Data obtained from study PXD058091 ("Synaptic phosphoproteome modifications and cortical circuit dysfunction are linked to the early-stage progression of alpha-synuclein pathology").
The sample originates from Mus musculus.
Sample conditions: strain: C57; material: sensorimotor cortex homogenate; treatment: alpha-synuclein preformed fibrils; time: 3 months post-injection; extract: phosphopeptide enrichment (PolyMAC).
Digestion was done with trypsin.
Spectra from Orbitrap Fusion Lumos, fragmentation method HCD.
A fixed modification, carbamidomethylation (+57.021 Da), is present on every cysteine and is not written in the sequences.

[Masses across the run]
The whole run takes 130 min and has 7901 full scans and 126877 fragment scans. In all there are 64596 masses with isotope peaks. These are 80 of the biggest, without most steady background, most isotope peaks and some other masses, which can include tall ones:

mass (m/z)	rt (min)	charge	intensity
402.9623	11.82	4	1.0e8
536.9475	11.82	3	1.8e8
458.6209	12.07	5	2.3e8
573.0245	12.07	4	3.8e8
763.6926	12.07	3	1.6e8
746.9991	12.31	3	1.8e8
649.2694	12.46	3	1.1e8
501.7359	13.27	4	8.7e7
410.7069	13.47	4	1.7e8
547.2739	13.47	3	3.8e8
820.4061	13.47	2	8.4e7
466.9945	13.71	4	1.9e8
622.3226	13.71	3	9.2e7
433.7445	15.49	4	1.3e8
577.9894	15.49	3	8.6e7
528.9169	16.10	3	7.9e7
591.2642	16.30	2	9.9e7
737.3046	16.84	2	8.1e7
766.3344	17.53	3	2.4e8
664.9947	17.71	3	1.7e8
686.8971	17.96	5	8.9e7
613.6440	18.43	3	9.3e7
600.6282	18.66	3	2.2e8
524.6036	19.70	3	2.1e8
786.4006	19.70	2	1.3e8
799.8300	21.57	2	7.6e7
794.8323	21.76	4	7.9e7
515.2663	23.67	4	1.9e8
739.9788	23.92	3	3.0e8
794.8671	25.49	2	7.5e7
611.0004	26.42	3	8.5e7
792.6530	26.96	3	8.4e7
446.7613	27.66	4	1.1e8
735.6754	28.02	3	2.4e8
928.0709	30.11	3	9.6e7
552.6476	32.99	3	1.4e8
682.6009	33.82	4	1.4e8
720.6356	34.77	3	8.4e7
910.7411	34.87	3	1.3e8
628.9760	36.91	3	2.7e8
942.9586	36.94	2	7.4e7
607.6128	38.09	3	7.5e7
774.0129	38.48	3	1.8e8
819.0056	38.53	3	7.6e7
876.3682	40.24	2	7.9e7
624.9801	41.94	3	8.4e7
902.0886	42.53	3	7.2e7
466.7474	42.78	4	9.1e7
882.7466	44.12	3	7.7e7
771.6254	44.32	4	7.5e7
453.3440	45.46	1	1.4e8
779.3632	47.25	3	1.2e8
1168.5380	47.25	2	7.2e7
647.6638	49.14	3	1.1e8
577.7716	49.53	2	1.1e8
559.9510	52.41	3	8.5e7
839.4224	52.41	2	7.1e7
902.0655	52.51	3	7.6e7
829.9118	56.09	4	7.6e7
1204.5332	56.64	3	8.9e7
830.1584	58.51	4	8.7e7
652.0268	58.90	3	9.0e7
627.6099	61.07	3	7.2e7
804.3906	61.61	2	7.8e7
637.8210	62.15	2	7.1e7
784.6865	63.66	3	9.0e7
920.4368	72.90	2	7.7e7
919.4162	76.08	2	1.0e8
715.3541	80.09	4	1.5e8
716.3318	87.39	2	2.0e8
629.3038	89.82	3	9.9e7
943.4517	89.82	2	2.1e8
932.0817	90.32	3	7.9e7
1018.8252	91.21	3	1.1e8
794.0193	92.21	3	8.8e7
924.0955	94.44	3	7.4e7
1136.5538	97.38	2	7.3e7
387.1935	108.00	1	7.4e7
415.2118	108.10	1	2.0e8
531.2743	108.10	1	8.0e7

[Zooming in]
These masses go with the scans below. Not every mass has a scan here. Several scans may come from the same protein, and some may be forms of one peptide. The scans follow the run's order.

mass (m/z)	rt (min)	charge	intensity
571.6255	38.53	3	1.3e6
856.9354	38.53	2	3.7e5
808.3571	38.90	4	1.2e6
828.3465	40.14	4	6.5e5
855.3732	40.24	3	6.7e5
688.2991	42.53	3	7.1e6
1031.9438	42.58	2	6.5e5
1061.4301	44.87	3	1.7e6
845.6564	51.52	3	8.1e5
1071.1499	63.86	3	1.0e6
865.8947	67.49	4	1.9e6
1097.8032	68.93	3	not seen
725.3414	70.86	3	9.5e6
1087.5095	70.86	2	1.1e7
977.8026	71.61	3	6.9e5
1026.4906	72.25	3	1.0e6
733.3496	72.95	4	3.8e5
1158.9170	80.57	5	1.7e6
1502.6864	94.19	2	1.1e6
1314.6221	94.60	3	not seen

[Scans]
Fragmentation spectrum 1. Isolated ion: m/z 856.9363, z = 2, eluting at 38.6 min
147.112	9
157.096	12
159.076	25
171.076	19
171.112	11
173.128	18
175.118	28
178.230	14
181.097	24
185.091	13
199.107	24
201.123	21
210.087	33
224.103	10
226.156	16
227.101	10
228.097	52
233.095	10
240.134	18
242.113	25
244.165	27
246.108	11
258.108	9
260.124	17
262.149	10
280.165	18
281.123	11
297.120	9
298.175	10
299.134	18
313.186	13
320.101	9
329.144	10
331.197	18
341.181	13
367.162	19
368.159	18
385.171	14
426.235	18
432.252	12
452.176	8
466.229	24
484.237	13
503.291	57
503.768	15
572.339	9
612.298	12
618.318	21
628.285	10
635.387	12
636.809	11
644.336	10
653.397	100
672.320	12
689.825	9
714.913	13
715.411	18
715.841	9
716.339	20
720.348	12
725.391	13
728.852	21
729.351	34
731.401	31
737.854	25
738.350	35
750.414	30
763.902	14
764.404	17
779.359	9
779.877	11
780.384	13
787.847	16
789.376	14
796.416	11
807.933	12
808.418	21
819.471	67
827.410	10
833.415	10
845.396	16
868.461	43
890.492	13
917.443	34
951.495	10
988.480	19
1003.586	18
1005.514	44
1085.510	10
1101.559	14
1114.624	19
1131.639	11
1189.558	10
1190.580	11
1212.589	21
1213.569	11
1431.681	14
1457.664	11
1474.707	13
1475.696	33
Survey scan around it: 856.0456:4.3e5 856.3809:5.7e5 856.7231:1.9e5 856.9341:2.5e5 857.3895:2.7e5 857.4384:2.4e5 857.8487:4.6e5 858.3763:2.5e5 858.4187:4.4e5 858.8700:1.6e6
Peptide matches: {"ADPTVQLAPS(ph)PPKSPK": "98%"}
Peak labels: {"147.112": "y1", "244.165": "y2", "331.197": "y3", "653.397": "y6", "917.443": "y8", "988.480": "y9", "1101.559": "y10", "763.902": "y14++", "385.171": "b4", "484.237": "b5", "612.298": "b6", "796.416": "b8", "226.156": "y2-H2O", "313.186": "y3-H2O", "635.387": "y6-H2O", "819.471": "y8-H3PO4", "1003.586": "y10-H3PO4", "1131.639": "y11-H3PO4", "1212.589": "y11-NH3", "714.913": "y14-H3PO4++", "367.162": "b4-H2O", "466.229": "b5-H2O", "159.076": "a2", "280.165": "int PTV-H2O", "298.175": "int PTV", "426.235": "int PTVQ", "715.411": "y14-H3PO4++ M+1", "764.404": "y14++ M+1"}

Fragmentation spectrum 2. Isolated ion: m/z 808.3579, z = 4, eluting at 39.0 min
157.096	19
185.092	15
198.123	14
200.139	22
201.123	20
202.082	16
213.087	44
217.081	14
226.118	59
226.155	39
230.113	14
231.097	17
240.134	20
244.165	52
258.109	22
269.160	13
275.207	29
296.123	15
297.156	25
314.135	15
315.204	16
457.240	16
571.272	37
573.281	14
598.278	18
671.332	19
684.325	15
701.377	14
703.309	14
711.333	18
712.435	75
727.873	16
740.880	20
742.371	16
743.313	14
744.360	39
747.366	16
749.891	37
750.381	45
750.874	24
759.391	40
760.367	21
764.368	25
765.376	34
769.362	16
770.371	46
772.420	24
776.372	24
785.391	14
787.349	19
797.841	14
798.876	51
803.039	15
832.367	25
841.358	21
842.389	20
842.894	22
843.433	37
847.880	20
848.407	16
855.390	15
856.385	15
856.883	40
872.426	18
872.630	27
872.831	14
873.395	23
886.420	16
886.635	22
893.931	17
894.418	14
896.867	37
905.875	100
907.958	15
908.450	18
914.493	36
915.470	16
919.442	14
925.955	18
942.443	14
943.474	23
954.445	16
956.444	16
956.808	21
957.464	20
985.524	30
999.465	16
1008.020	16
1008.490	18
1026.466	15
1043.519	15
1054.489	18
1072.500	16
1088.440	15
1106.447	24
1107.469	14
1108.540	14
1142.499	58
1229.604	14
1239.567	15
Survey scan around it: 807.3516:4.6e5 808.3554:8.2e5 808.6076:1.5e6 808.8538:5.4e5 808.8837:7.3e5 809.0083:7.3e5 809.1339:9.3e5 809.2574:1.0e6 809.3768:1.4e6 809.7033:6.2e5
Peptide matches: {"GGSLGCQTETDPDTQSPPYMGATS(ph)PPKDKK": "65%", "GGSLGCQTETDPDTQSPPYMGAT(ph)SPPKDKK": "20%"}
These differ only in where the modification sits.
Peak labels (first sequence): {"275.207": "y2", "712.435": "y6", "1108.540": "y10", "1239.567": "y11", "798.876": "y14++", "842.389": "y15++", "202.082": "b3", "1106.447": "b11", "749.891": "y14-H3PO4++", "907.958": "y17-H3PO4++", "297.156": "b4-H2O", "743.313": "b8-H2O", "1088.440": "b11-H2O", "842.894": "y15++ M+1"}

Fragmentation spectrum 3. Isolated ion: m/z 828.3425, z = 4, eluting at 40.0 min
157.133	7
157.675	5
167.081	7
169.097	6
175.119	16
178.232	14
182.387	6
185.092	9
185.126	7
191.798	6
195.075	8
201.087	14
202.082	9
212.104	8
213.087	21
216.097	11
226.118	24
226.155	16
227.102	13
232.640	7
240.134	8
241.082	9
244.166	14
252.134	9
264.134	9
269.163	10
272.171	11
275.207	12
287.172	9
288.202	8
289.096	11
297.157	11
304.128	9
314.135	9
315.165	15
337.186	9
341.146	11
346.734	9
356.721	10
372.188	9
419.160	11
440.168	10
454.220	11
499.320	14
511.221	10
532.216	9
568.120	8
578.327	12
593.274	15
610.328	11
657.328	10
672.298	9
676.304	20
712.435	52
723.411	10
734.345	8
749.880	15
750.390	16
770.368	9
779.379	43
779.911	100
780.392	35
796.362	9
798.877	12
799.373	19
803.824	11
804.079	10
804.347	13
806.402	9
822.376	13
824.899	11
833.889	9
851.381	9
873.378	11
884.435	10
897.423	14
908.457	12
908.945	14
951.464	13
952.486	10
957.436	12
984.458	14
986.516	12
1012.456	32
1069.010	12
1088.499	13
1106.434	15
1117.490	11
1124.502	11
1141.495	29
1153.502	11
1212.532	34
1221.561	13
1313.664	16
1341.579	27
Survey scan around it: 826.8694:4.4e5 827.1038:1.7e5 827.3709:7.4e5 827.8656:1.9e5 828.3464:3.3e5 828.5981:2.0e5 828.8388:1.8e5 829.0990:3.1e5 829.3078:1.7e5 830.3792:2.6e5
Peptide matches: {"GGSLGCQTETDPDTQS(ph)PPY(ph)MGATSPPKDKK": "50%", "GGSLGCQTETDPDTQS(ph)PPYMGATS(ph)PPKDKK": "25%", "GGSLGCQTETDPDTQS(ph)PPYMGAT(ph)SPPKDKK": "5%"}
These differ only in where the modification sits.
Peak labels (first sequence): {"275.207": "y2", "712.435": "y6", "356.721": "y6++", "798.877": "y14++", "202.082": "b3", "315.165": "b4", "372.188": "b5", "532.216": "b6", "1106.434": "b11", "873.378": "y15-H2O++", "897.423": "y16-H3PO4++", "297.157": "b4-H2O", "287.172": "a4", "799.373": "y14++ M+1"}

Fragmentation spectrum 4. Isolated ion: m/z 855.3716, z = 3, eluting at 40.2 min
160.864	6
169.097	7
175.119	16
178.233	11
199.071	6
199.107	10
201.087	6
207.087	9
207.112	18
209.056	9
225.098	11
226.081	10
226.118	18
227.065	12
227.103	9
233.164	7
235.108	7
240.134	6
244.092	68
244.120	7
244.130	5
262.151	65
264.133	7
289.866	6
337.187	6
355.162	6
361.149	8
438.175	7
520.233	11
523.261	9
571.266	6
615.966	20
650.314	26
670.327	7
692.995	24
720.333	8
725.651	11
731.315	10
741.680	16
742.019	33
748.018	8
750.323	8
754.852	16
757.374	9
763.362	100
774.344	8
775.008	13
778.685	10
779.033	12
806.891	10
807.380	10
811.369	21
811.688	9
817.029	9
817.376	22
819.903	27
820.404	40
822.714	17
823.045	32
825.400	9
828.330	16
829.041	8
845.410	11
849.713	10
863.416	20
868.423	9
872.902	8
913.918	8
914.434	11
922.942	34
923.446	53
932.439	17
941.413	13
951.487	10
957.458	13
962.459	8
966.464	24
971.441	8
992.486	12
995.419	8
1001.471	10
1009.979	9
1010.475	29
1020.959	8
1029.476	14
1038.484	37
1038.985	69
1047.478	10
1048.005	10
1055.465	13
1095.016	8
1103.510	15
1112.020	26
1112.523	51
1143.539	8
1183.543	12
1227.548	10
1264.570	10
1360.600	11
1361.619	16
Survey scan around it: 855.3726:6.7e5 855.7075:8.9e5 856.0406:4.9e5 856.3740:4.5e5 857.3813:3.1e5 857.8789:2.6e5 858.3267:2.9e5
Peptide matches: {"DQFGSS(ph)HSLPEVQQHMREESR": "70%", "DQFGSSHS(ph)LPEVQQHMREESR": "15%", "DQFGS(ph)SHSLPEVQQHMREESR": "15%"}
These differ only in where the modification sits.
Peak labels (first sequence): {"175.119": "y1", "262.151": "y2", "520.233": "y4", "807.380": "y6", "650.314": "y10++", "763.362": "y12++", "819.903": "y13++", "863.416": "y14++", "774.344": "y19+++", "817.029": "y20+++", "244.092": "b2", "1055.465": "y8-NH3", "754.852": "y12-NH3++", "922.942": "y15-H2O++", "966.464": "y16-H3PO4++", "1009.979": "y17-H3PO4++", "1112.020": "y19-H3PO4++", "226.081": "b2-H2O", "227.065": "b2-NH3", "828.330": "b8-H3PO4", "941.413": "b9-H3PO4", "822.714": "p-H3PO4+++", "820.404": "y13++ M+1", "823.045": "p-H3PO4+++ M+1", "923.446": "y15-H2O++ M+1", "1112.523": "y19-H3PO4++ M+1"}

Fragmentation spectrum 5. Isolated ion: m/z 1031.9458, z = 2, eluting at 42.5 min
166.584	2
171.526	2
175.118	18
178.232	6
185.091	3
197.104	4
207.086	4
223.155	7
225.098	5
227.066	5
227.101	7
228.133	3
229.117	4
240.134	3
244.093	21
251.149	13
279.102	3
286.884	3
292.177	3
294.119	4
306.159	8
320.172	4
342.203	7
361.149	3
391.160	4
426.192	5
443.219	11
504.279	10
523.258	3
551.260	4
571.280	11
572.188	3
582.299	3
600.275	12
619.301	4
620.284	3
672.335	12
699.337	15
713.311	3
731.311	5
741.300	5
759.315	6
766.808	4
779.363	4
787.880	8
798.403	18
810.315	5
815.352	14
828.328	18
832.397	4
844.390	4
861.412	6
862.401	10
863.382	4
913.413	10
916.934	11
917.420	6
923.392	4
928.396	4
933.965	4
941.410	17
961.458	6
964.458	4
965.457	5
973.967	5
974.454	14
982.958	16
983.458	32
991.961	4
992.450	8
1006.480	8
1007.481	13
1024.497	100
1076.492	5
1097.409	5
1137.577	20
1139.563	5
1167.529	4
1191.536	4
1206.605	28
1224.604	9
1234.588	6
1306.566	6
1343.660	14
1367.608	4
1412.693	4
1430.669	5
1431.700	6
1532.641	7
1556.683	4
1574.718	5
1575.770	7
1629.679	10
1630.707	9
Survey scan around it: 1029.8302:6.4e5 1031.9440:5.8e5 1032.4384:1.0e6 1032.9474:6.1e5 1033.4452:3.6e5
Peptide matches: {"DQFGSSHS(ph)LPEVQQHMR": "98%"}
Peak labels: {"175.118": "y1", "306.159": "y2", "443.219": "y3", "571.280": "y4", "699.337": "y5", "798.403": "y6", "1024.497": "y8", "1137.577": "y9", "244.093": "b2", "391.160": "b3", "759.315": "b7", "426.192": "y3-NH3", "1006.480": "y8-H2O", "1007.481": "y8-NH3", "1206.605": "y10-H3PO4", "1343.660": "y11-H3PO4", "672.335": "y11-H3PO4++", "787.880": "y14-H3PO4++", "861.412": "y15-H3PO4++", "227.066": "b2-NH3", "741.300": "b7-H2O", "828.328": "b8-H3PO4", "941.410": "b9-H3PO4", "731.311": "a7", "982.958": "p-H3PO4++", "197.104": "int SH-CO", "207.086": "int SH-H2O", "225.098": "int SH", "227.101": "int PE", "228.133": "int VQ", "229.117": "int EV", "983.458": "p-H3PO4++ M+1"}

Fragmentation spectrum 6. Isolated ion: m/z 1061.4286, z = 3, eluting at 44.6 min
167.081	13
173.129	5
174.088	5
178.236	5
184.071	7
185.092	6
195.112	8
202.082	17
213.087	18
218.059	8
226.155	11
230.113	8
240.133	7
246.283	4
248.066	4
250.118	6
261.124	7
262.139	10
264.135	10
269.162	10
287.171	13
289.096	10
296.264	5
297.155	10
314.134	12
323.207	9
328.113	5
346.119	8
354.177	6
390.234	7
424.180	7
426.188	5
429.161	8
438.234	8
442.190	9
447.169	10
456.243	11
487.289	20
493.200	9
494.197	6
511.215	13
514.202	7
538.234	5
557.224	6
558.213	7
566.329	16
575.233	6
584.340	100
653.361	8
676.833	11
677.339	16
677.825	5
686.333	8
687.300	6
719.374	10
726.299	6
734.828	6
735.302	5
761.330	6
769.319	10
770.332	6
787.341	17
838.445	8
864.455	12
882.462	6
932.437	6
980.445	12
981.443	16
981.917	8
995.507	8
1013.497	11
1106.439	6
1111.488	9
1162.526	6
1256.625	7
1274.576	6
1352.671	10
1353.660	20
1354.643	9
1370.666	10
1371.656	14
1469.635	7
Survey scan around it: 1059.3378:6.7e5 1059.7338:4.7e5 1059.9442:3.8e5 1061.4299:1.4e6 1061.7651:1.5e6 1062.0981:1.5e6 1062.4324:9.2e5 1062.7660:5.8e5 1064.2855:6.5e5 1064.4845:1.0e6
Peptide matches: {"GGSLGCQTETDPDTQS(ph)PPYMGATS(ph)PPKDK": "80%", "GGSLGCQTETDPDT(ph)QSPPYMGATS(ph)PPKDK": "5%"}
These differ only in where the modification sits.
Peak labels (first sequence): {"262.139": "y2", "390.234": "y3", "487.289": "y4", "584.340": "y5", "980.445": "y9", "1111.488": "y10", "734.828": "y13++", "202.082": "b3", "761.330": "b8", "1106.439": "b11", "566.329": "y5-H2O", "653.361": "y6-H3PO4", "882.462": "y9-H3PO4", "1013.497": "y10-H3PO4", "1370.666": "y13-H3PO4", "184.071": "b3-H2O", "297.155": "b4-H2O", "354.177": "b5-H2O", "514.202": "b6-H2O", "174.088": "a3", "230.113": "int GAT", "314.134": "int TDP", "323.207": "int PPK", "328.113": "int DPD", "346.119": "int GCQ", "429.161": "int TDPD", "438.234": "int PPKD", "442.190": "int PDTQ", "447.169": "int TETD"}

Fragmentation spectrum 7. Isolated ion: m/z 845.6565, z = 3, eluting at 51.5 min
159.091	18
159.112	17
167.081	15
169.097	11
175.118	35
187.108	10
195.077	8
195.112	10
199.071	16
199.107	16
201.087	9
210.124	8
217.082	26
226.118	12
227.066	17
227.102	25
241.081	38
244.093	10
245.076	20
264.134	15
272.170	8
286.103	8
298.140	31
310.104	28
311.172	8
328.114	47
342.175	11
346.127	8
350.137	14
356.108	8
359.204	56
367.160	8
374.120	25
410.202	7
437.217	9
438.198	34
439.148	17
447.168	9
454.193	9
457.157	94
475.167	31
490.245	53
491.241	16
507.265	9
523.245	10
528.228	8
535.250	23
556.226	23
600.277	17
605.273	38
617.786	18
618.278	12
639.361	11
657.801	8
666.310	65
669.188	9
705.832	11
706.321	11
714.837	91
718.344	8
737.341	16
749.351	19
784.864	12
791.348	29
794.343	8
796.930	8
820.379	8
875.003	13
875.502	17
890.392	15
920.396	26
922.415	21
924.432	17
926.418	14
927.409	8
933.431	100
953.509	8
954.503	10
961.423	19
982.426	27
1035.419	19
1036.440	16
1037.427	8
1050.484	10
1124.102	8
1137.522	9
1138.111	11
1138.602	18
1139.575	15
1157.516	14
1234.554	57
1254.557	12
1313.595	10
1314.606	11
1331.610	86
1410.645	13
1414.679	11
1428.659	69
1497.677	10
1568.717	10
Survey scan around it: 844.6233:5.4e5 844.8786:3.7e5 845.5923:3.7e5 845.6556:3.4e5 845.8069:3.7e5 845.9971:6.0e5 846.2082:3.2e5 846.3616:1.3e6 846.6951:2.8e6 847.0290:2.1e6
Peptide matches: {"SVDTS(ph)VQTDDEDQDEWDMPSR": "55%", "SVDT(ph)SVQTDDEDQDEWDMPSR": "20%", "S(ph)VDTSVQTDDEDQDEWDMPSR": "10%", "SVDTSVQT(ph)DDEDQDEWDMPSR": "5%"}
These differ only in where the modification sits.
Peak labels (first sequence): {"175.118": "y1", "359.204": "y3", "490.245": "y4", "605.273": "y5", "791.348": "y6", "920.396": "y7", "1035.419": "y8", "187.108": "b2", "342.175": "y3-NH3", "169.097": "b2-H2O", "159.112": "a2", "159.091": "imm(W)"}

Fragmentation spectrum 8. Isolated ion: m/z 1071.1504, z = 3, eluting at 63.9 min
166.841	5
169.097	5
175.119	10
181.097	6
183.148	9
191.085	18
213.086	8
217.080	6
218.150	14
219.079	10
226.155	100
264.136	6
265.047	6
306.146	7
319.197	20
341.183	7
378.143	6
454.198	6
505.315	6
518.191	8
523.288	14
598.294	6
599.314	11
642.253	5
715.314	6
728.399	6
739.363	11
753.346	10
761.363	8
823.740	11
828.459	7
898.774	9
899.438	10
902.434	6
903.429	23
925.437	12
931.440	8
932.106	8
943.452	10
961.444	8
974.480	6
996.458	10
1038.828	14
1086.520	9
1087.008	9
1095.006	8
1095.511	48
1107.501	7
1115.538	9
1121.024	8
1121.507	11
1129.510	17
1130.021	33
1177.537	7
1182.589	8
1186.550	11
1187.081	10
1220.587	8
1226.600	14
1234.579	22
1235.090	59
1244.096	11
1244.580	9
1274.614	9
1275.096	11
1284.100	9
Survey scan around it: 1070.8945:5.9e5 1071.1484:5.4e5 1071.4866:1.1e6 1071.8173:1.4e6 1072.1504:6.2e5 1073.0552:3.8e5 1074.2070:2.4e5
Peptide matches: {"SMSDPKPLS(ph)PTADESSRAPFQYSEGFTAK": "60%", "SMSDPKPLSPTADESS(ph)RAPFQYSEGFTAK": "10%", "SMSDPKPLSPTADES(ph)SRAPFQYSEGFTAK": "10%", "SMSDPKPLSPT(ph)ADESSRAPFQYSEGFTAK": "5%"}
These differ only in where the modification sits.
Peak labels (first sequence): {"218.150": "y2", "319.197": "y3", "523.288": "y5", "739.363": "y7", "902.434": "y8", "1177.537": "y10", "1274.614": "y11", "1095.006": "y20++", "219.079": "b2", "518.191": "b5", "1129.510": "y21-H3PO4++", "1234.579": "y23-H3PO4++", "925.437": "b9-H3PO4", "191.085": "a2", "306.146": "int GFT", "341.183": "int DPK", "378.143": "int PLS(ph)", "1130.021": "y21-H3PO4++ M+1", "1235.090": "y23-H3PO4++ M+1"}

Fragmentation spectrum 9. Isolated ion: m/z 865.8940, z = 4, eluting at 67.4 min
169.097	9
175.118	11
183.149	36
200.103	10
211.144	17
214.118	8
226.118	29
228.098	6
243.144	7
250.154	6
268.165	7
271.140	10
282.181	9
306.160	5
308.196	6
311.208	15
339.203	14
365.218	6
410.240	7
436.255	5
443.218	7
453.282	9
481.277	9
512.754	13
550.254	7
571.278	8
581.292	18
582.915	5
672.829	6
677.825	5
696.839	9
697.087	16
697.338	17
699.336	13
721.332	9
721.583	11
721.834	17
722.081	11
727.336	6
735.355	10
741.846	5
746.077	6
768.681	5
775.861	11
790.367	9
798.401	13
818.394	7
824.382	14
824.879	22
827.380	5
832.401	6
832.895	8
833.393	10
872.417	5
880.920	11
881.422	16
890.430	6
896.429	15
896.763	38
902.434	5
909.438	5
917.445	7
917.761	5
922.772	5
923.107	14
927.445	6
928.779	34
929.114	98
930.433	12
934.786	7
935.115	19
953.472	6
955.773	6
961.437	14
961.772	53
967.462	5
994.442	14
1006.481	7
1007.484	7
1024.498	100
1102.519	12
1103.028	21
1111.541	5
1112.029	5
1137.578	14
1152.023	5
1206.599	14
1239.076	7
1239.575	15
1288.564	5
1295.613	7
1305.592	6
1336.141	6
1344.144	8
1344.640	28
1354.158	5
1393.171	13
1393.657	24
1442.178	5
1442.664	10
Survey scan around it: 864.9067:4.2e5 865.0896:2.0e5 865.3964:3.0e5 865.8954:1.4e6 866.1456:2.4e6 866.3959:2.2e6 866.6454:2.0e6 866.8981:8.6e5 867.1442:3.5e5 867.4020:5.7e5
Peptide matches: {"AAAGPLPPIS(ph)ADTRDQFGSSHS(ph)LPEVQQHMR": "30%", "AAAGPLPPISADTRDQFGS(ph)SHS(ph)LPEVQQHMR": "20%", "AAAGPLPPISADTRDQFGSS(ph)HS(ph)LPEVQQHMR": "15%", "AAAGPLPPISADT(ph)RDQFGSSHS(ph)LPEVQQHMR": "10%"}
These differ only in where the modification sits.
Peak labels (first sequence): {"175.118": "y1", "306.160": "y2", "443.218": "y3", "571.278": "y4", "699.336": "y5", "798.401": "y6", "927.445": "y7", "1024.498": "y8", "512.754": "y8++", "1137.578": "y9", "721.332": "y11++", "214.118": "b3", "271.140": "b4", "481.277": "b6", "909.438": "y7-H2O", "1006.481": "y8-H2O", "1007.484": "y8-NH3", "1206.599": "y10-H3PO4", "1111.541": "y19-H3PO4++", "243.144": "a4", "453.282": "a6", "200.103": "int AAG", "226.118": "int AGP", "268.165": "int GPL", "308.196": "int PLP", "339.203": "int AGPL", "365.218": "int GPLP"}

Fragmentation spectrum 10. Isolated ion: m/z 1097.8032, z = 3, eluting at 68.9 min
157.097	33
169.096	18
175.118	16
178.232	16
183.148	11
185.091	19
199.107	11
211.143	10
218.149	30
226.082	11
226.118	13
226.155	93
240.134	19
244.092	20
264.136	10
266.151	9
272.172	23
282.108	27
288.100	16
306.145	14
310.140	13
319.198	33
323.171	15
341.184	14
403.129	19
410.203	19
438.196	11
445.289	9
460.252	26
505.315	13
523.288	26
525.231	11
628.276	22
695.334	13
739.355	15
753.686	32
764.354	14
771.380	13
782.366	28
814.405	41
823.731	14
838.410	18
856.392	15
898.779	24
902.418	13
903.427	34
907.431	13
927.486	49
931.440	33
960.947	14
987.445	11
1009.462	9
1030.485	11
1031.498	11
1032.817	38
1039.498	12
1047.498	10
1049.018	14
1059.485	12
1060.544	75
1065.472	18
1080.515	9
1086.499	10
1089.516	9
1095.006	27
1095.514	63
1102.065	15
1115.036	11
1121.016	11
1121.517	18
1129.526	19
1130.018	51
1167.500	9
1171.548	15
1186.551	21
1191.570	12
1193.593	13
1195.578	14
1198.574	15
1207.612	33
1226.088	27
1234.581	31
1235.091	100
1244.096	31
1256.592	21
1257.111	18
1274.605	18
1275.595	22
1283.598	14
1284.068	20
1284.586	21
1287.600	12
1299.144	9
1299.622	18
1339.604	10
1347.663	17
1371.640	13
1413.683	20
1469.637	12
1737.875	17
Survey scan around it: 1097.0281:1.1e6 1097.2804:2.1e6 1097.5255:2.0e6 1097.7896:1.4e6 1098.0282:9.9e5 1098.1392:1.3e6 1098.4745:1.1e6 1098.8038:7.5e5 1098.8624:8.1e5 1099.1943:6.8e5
Peptide matches: {"S(ph)MSDPKPLS(ph)PTADESSRAPFQYSEGFTAK": "70%", "SMS(ph)DPKPLS(ph)PTADESSRAPFQYSEGFTAK": "20%"}
These differ only in where the modification sits.
Peak labels (first sequence): {"218.149": "y2", "319.198": "y3", "523.288": "y5", "739.355": "y7", "902.418": "y8", "1030.485": "y9", "1274.605": "y11", "838.410": "y15++", "1095.006": "y20++", "1283.598": "y23++", "1256.592": "y11-H2O", "987.445": "y18-NH3++", "1086.499": "y20-NH3++", "1129.526": "y21-H3PO4++", "1234.581": "y23-H3PO4++", "288.100": "b3-H3PO4", "403.129": "b4-H3PO4", "628.276": "b6-H3PO4", "1095.514": "y20++ M+1"}

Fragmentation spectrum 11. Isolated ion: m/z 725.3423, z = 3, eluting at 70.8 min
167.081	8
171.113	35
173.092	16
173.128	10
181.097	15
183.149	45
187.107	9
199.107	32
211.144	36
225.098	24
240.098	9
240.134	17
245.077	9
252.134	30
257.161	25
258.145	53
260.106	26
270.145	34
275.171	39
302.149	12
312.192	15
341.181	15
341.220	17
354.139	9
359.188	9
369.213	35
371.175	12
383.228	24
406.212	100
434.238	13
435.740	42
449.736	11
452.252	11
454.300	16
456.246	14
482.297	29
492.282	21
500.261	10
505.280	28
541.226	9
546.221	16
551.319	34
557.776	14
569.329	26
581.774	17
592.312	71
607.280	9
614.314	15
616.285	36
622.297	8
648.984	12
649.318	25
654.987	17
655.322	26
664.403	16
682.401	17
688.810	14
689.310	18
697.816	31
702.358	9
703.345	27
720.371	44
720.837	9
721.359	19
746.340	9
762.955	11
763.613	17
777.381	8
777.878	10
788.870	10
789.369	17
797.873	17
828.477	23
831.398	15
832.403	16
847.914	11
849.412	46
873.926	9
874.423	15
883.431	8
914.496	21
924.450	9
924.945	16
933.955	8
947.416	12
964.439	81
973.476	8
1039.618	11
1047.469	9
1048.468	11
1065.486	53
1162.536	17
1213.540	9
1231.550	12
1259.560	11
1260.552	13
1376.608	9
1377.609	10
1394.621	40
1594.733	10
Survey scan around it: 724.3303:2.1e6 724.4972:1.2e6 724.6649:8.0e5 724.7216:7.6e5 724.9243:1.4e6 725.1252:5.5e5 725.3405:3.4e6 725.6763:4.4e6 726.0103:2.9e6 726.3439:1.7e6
Peptide matches: {"LPTAVSLYS(ph)PTDEQSVMQK": "99%"}
Peak labels: {"275.171": "y2", "406.212": "y3", "505.280": "y4", "592.312": "y5", "720.371": "y6", "849.412": "y7", "964.439": "y8", "1065.486": "y9", "1162.536": "y10", "581.774": "y10++", "211.144": "b2", "312.192": "b3", "383.228": "b4", "482.297": "b5", "569.329": "b6", "257.161": "y2-H2O", "258.145": "y2-NH3", "702.358": "y6-H2O", "703.345": "y6-NH3", "831.398": "y7-H2O", "947.416": "y8-NH3", "1047.469": "y9-H2O", "1048.468": "y9-NH3", "616.285": "y11-H3PO4++", "1394.621": "y12-H3PO4", "697.816": "y12-H3PO4++", "1594.733": "y14-H3PO4", "797.873": "y14-H3PO4++", "551.319": "b6-H2O", "664.403": "b7-H2O", "914.496": "b9-H3PO4", "183.149": "a2", "454.300": "a5", "171.113": "int AV", "173.092": "int TA", "181.097": "int PT-H2O", "187.107": "int VS", "199.107": "int PT", "245.077": "int DE", "252.134": "int PTA-H2O", "260.106": "int MQ", "270.145": "int PTA", "369.213": "int PTAV", "456.246": "int PTAVS"}

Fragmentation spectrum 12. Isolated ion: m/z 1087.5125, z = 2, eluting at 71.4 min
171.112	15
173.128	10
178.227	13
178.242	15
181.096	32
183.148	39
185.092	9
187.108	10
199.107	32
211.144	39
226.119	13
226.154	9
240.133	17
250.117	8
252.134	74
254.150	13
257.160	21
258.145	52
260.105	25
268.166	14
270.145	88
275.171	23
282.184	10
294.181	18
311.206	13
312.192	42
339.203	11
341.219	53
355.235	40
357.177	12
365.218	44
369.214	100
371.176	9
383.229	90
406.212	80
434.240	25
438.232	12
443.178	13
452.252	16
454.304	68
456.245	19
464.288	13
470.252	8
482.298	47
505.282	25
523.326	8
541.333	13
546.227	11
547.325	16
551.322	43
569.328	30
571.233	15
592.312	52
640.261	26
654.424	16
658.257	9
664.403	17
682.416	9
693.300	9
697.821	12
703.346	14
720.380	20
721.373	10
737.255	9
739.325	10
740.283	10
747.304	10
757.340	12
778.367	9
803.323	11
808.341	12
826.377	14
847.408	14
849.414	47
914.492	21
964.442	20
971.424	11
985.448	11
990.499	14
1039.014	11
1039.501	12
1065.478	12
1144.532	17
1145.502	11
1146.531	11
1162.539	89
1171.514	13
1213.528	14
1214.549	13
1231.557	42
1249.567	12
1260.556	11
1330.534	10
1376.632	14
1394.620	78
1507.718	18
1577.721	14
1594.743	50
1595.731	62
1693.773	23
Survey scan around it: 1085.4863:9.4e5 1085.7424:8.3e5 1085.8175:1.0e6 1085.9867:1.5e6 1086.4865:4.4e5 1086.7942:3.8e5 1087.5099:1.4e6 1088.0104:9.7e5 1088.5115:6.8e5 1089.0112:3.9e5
The same neutral mass as scan 11, in a different charge state. Shared peaks include that scan's b6, y2, y3, y4, y5, y7, y8 and y10.
Peptide matches: {"LPTAVSLYS(ph)PTDEQSVMQK": "99%"}
Peak labels: {"275.171": "y2", "406.212": "y3", "505.282": "y4", "592.312": "y5", "849.414": "y7", "964.442": "y8", "1162.539": "y10", "211.144": "b2", "312.192": "b3", "383.229": "b4", "482.298": "b5", "569.328": "b6", "682.416": "b7", "257.160": "y2-H2O", "258.145": "y2-NH3", "703.346": "y6-NH3", "1144.532": "y10-H2O", "1231.557": "y11-H3PO4", "1394.620": "y12-H3PO4", "697.821": "y12-H3PO4++", "1507.718": "y13-H3PO4", "1594.743": "y14-H3PO4", "847.408": "y15-H3PO4++", "294.181": "b3-H2O", "365.218": "b4-H2O", "464.288": "b5-H2O", "551.322": "b6-H2O", "664.403": "b7-H2O", "914.492": "b9-H3PO4", "183.148": "a2", "355.235": "a4", "454.304": "a5", "541.333": "a6", "654.424": "a7", "171.112": "int AV", "181.096": "int PT-H2O", "187.108": "int VS", "199.107": "int PT", "252.134": "int PTA-H2O", "260.105": "int MQ", "270.145": "int PTA", "369.214": "int PTAV", "443.178": "int PTDE", "456.245": "int PTAVS", "571.233": "int PTDEQ"}

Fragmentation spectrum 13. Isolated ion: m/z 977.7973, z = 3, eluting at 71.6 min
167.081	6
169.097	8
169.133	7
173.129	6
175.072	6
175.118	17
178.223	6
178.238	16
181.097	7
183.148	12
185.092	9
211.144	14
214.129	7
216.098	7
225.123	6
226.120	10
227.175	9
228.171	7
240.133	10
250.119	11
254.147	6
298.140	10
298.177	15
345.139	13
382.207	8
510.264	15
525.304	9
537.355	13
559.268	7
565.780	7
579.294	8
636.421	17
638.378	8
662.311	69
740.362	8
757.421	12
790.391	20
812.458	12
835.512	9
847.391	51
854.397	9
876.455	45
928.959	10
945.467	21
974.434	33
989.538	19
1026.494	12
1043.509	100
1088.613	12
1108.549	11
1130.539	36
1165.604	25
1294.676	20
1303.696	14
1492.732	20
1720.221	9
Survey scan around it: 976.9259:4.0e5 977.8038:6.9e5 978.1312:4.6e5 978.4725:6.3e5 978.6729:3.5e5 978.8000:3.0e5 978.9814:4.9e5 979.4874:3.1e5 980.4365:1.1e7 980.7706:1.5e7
Peptide matches: {"GRIPIVAQNSEEES(ph)PLSPVGQPMGMAR at M+1": "85%"}
Peak labels: {"175.118": "y1", "662.311": "y6", "847.391": "y8", "1043.509": "y10", "1130.539": "y11", "565.780": "y11++", "214.129": "b2", "537.355": "b5", "636.421": "b6", "835.512": "b8", "1294.676": "b12", "1026.494": "y10-NH3", "1492.732": "b14-H3PO4", "167.081": "int SP-H2O", "183.148": "int IP-CO", "185.092": "int SP", "211.144": "int IP", "226.120": "int QP", "254.147": "int PVG", "298.177": "int PLS", "382.207": "int PVGQ"}

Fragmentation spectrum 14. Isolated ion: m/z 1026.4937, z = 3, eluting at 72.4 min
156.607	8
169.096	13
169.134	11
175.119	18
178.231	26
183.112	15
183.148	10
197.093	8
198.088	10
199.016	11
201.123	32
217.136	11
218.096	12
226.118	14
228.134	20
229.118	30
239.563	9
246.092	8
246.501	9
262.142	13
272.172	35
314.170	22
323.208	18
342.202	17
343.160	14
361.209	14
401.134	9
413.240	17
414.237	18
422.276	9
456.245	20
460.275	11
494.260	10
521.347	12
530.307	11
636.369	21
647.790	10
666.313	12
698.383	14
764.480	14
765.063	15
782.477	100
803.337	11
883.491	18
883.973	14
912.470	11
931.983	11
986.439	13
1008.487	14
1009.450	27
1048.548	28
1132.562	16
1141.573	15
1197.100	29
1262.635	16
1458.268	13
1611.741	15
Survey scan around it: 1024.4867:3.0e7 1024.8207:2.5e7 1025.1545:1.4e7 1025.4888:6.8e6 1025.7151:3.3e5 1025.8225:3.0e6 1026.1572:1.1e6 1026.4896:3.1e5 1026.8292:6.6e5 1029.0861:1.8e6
Peptide matches: {"LDLNMLS(ph)DSENPQHLELHEPPKVVDK": "80%", "LDLNMLSDS(ph)ENPQHLELHEPPKVVDK": "10%"}
These differ only in where the modification sits.
Peak labels (first sequence): {"262.142": "y2", "361.209": "y3", "460.275": "y4", "782.477": "y7", "883.491": "y15++", "1048.548": "y18++", "229.118": "b2", "342.202": "b3", "456.245": "b4", "764.480": "y7-H2O", "931.983": "y16-NH3++", "1197.100": "y21-H3PO4++", "1262.635": "y22-H3PO4++", "201.123": "a2", "314.170": "int VVD", "323.208": "int PPK", "343.160": "int DLN", "422.276": "int PPKV", "521.347": "int PPKVV", "636.369": "int PPKVVD"}

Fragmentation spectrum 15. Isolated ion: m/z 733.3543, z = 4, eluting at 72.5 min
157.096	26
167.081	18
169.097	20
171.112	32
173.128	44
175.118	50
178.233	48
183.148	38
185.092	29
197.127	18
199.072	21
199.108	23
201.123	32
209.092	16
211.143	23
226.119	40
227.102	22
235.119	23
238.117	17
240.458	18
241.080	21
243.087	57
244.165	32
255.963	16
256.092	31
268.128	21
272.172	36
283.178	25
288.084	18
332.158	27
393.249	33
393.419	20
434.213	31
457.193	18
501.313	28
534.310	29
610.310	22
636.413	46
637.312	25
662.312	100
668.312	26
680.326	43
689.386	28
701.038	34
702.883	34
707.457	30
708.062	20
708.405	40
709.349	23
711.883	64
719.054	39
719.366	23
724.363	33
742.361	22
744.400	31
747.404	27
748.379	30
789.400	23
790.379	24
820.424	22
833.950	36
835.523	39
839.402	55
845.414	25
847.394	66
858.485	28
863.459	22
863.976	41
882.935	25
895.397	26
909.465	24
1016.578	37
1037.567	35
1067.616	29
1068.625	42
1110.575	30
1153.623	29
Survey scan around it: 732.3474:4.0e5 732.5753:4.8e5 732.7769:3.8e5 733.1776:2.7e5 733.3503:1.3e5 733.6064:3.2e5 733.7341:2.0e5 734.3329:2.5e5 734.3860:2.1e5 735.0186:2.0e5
Peptide matches: {"GRIPIVAQNS(ph)EEESPLSPVGQPMGMAR": "35%", "GRIPIVAQNSEEES(ph)PLSPVGQPMGMAR": "35%", "GRIPIVAQNSEEESPLS(ph)PVGQPMGMAR": "20%"}
These differ only in where the modification sits.
Peak labels (first sequence): {"175.118": "y1", "434.213": "y4", "662.312": "y6", "790.379": "y7", "847.394": "y8", "636.413": "b6", "707.457": "b7", "835.523": "b8"}

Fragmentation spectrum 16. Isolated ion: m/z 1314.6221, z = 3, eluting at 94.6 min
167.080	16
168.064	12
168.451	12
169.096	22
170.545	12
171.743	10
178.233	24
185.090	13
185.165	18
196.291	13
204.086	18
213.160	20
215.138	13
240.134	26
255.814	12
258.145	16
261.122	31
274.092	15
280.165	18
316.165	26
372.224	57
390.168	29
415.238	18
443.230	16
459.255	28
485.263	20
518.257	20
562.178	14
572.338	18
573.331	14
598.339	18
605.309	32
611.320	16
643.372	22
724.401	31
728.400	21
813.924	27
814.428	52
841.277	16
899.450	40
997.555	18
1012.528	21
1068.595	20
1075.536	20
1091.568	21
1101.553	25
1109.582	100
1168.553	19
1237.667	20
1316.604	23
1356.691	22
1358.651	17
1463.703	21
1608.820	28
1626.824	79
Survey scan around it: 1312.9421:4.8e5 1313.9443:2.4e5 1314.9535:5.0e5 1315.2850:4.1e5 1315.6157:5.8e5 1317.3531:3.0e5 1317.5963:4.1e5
Peptide matches: {"VLYS(ph)PIS(ph)PLS(ph)PGHALEPAFVPYEKPLPDDISPQK": "70%", "VLY(ph)SPIS(ph)PLS(ph)PGHALEPAFVPYEKPLPDDISPQK": "5%"}
These differ only in where the modification sits.
Peak labels (first sequence): {"372.224": "y3", "459.255": "y4", "572.338": "y5", "899.450": "y8", "1012.528": "y9", "1109.582": "y10", "1237.667": "y11", "1626.824": "y14", "813.924": "y14++", "213.160": "b2", "258.145": "y2-NH3", "1091.568": "y10-H2O", "1608.820": "y14-H2O", "185.165": "a2", "316.165": "int PAF", "390.168": "int PYE", "518.257": "int PYEK", "728.400": "int PYEKPL", "814.428": "y14++ M+1"}

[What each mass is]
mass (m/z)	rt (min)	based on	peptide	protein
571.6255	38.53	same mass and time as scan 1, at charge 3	ADPTVQLAPS(ph)PPKSPK	Pclo
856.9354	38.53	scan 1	ADPTVQLAPS(ph)PPKSPK	Pclo
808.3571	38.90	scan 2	GGSLGCQTETDPDTQSPPYMGATS(ph)PPKDKK (site uncertain)	Pclo
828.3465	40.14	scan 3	GGSLGCQTETDPDTQS(ph)PPY(ph)MGATSPPKDKK (uncertain)	Pclo, if the peptide is right
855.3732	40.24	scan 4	DQFGSS(ph)HSLPEVQQHMREESR (site uncertain)	Pclo
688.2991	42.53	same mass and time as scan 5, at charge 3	DQFGSSHS(ph)LPEVQQHMR	Pclo
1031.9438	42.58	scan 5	DQFGSSHS(ph)LPEVQQHMR	Pclo
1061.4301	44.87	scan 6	GGSLGCQTETDPDTQS(ph)PPYMGATS(ph)PPKDK (site uncertain)	Pclo
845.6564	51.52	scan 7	SVDTS(ph)VQTDDEDQDEWDMPSR (site uncertain)	Pclo
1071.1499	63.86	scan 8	SMSDPKPLS(ph)PTADESSRAPFQYSEGFTAK (site uncertain)	Pclo
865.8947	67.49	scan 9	AAAGPLPPIS(ph)ADTRDQFGSSHS(ph)LPEVQQHMR (only a guess)	Pclo, if the peptide is right
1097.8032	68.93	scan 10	S(ph)MSDPKPLS(ph)PTADESSRAPFQYSEGFTAK (site uncertain)	Pclo
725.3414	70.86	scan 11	LPTAVSLYS(ph)PTDEQSVMQK	Pclo
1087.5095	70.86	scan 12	LPTAVSLYS(ph)PTDEQSVMQK	Pclo
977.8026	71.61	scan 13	GRIPIVAQNSEEES(ph)PLSPVGQPMGMAR at M+1	Pclo
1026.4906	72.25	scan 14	LDLNMLS(ph)DSENPQHLELHEPPKVVDK (site uncertain)	Pclo
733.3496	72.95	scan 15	GRIPIVAQNS(ph)EEESPLSPVGQPMGMAR (site uncertain)	Pclo
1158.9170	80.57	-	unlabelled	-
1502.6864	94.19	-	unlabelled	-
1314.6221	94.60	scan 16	VLYS(ph)PIS(ph)PLS(ph)PGHALEPAFVPYEKPLPDDISPQK (uncertain)	Pclo, if the peptide is right

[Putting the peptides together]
- Scans 1, 2, 4, 5, 6, 7, 8, 10, 11, 12, 13, 14 and 15: 10 peptides of Protein piccolo (Pclo, Q9QYX7). These scans cover residues 1821-1839, 3396-3416, 3491-3520, 3536-3551, 3608-3636, 4277-4303, 4318-4338 and 4516-4541 of its 5068 residues. Scans 3, 9 and 16 may belong here too.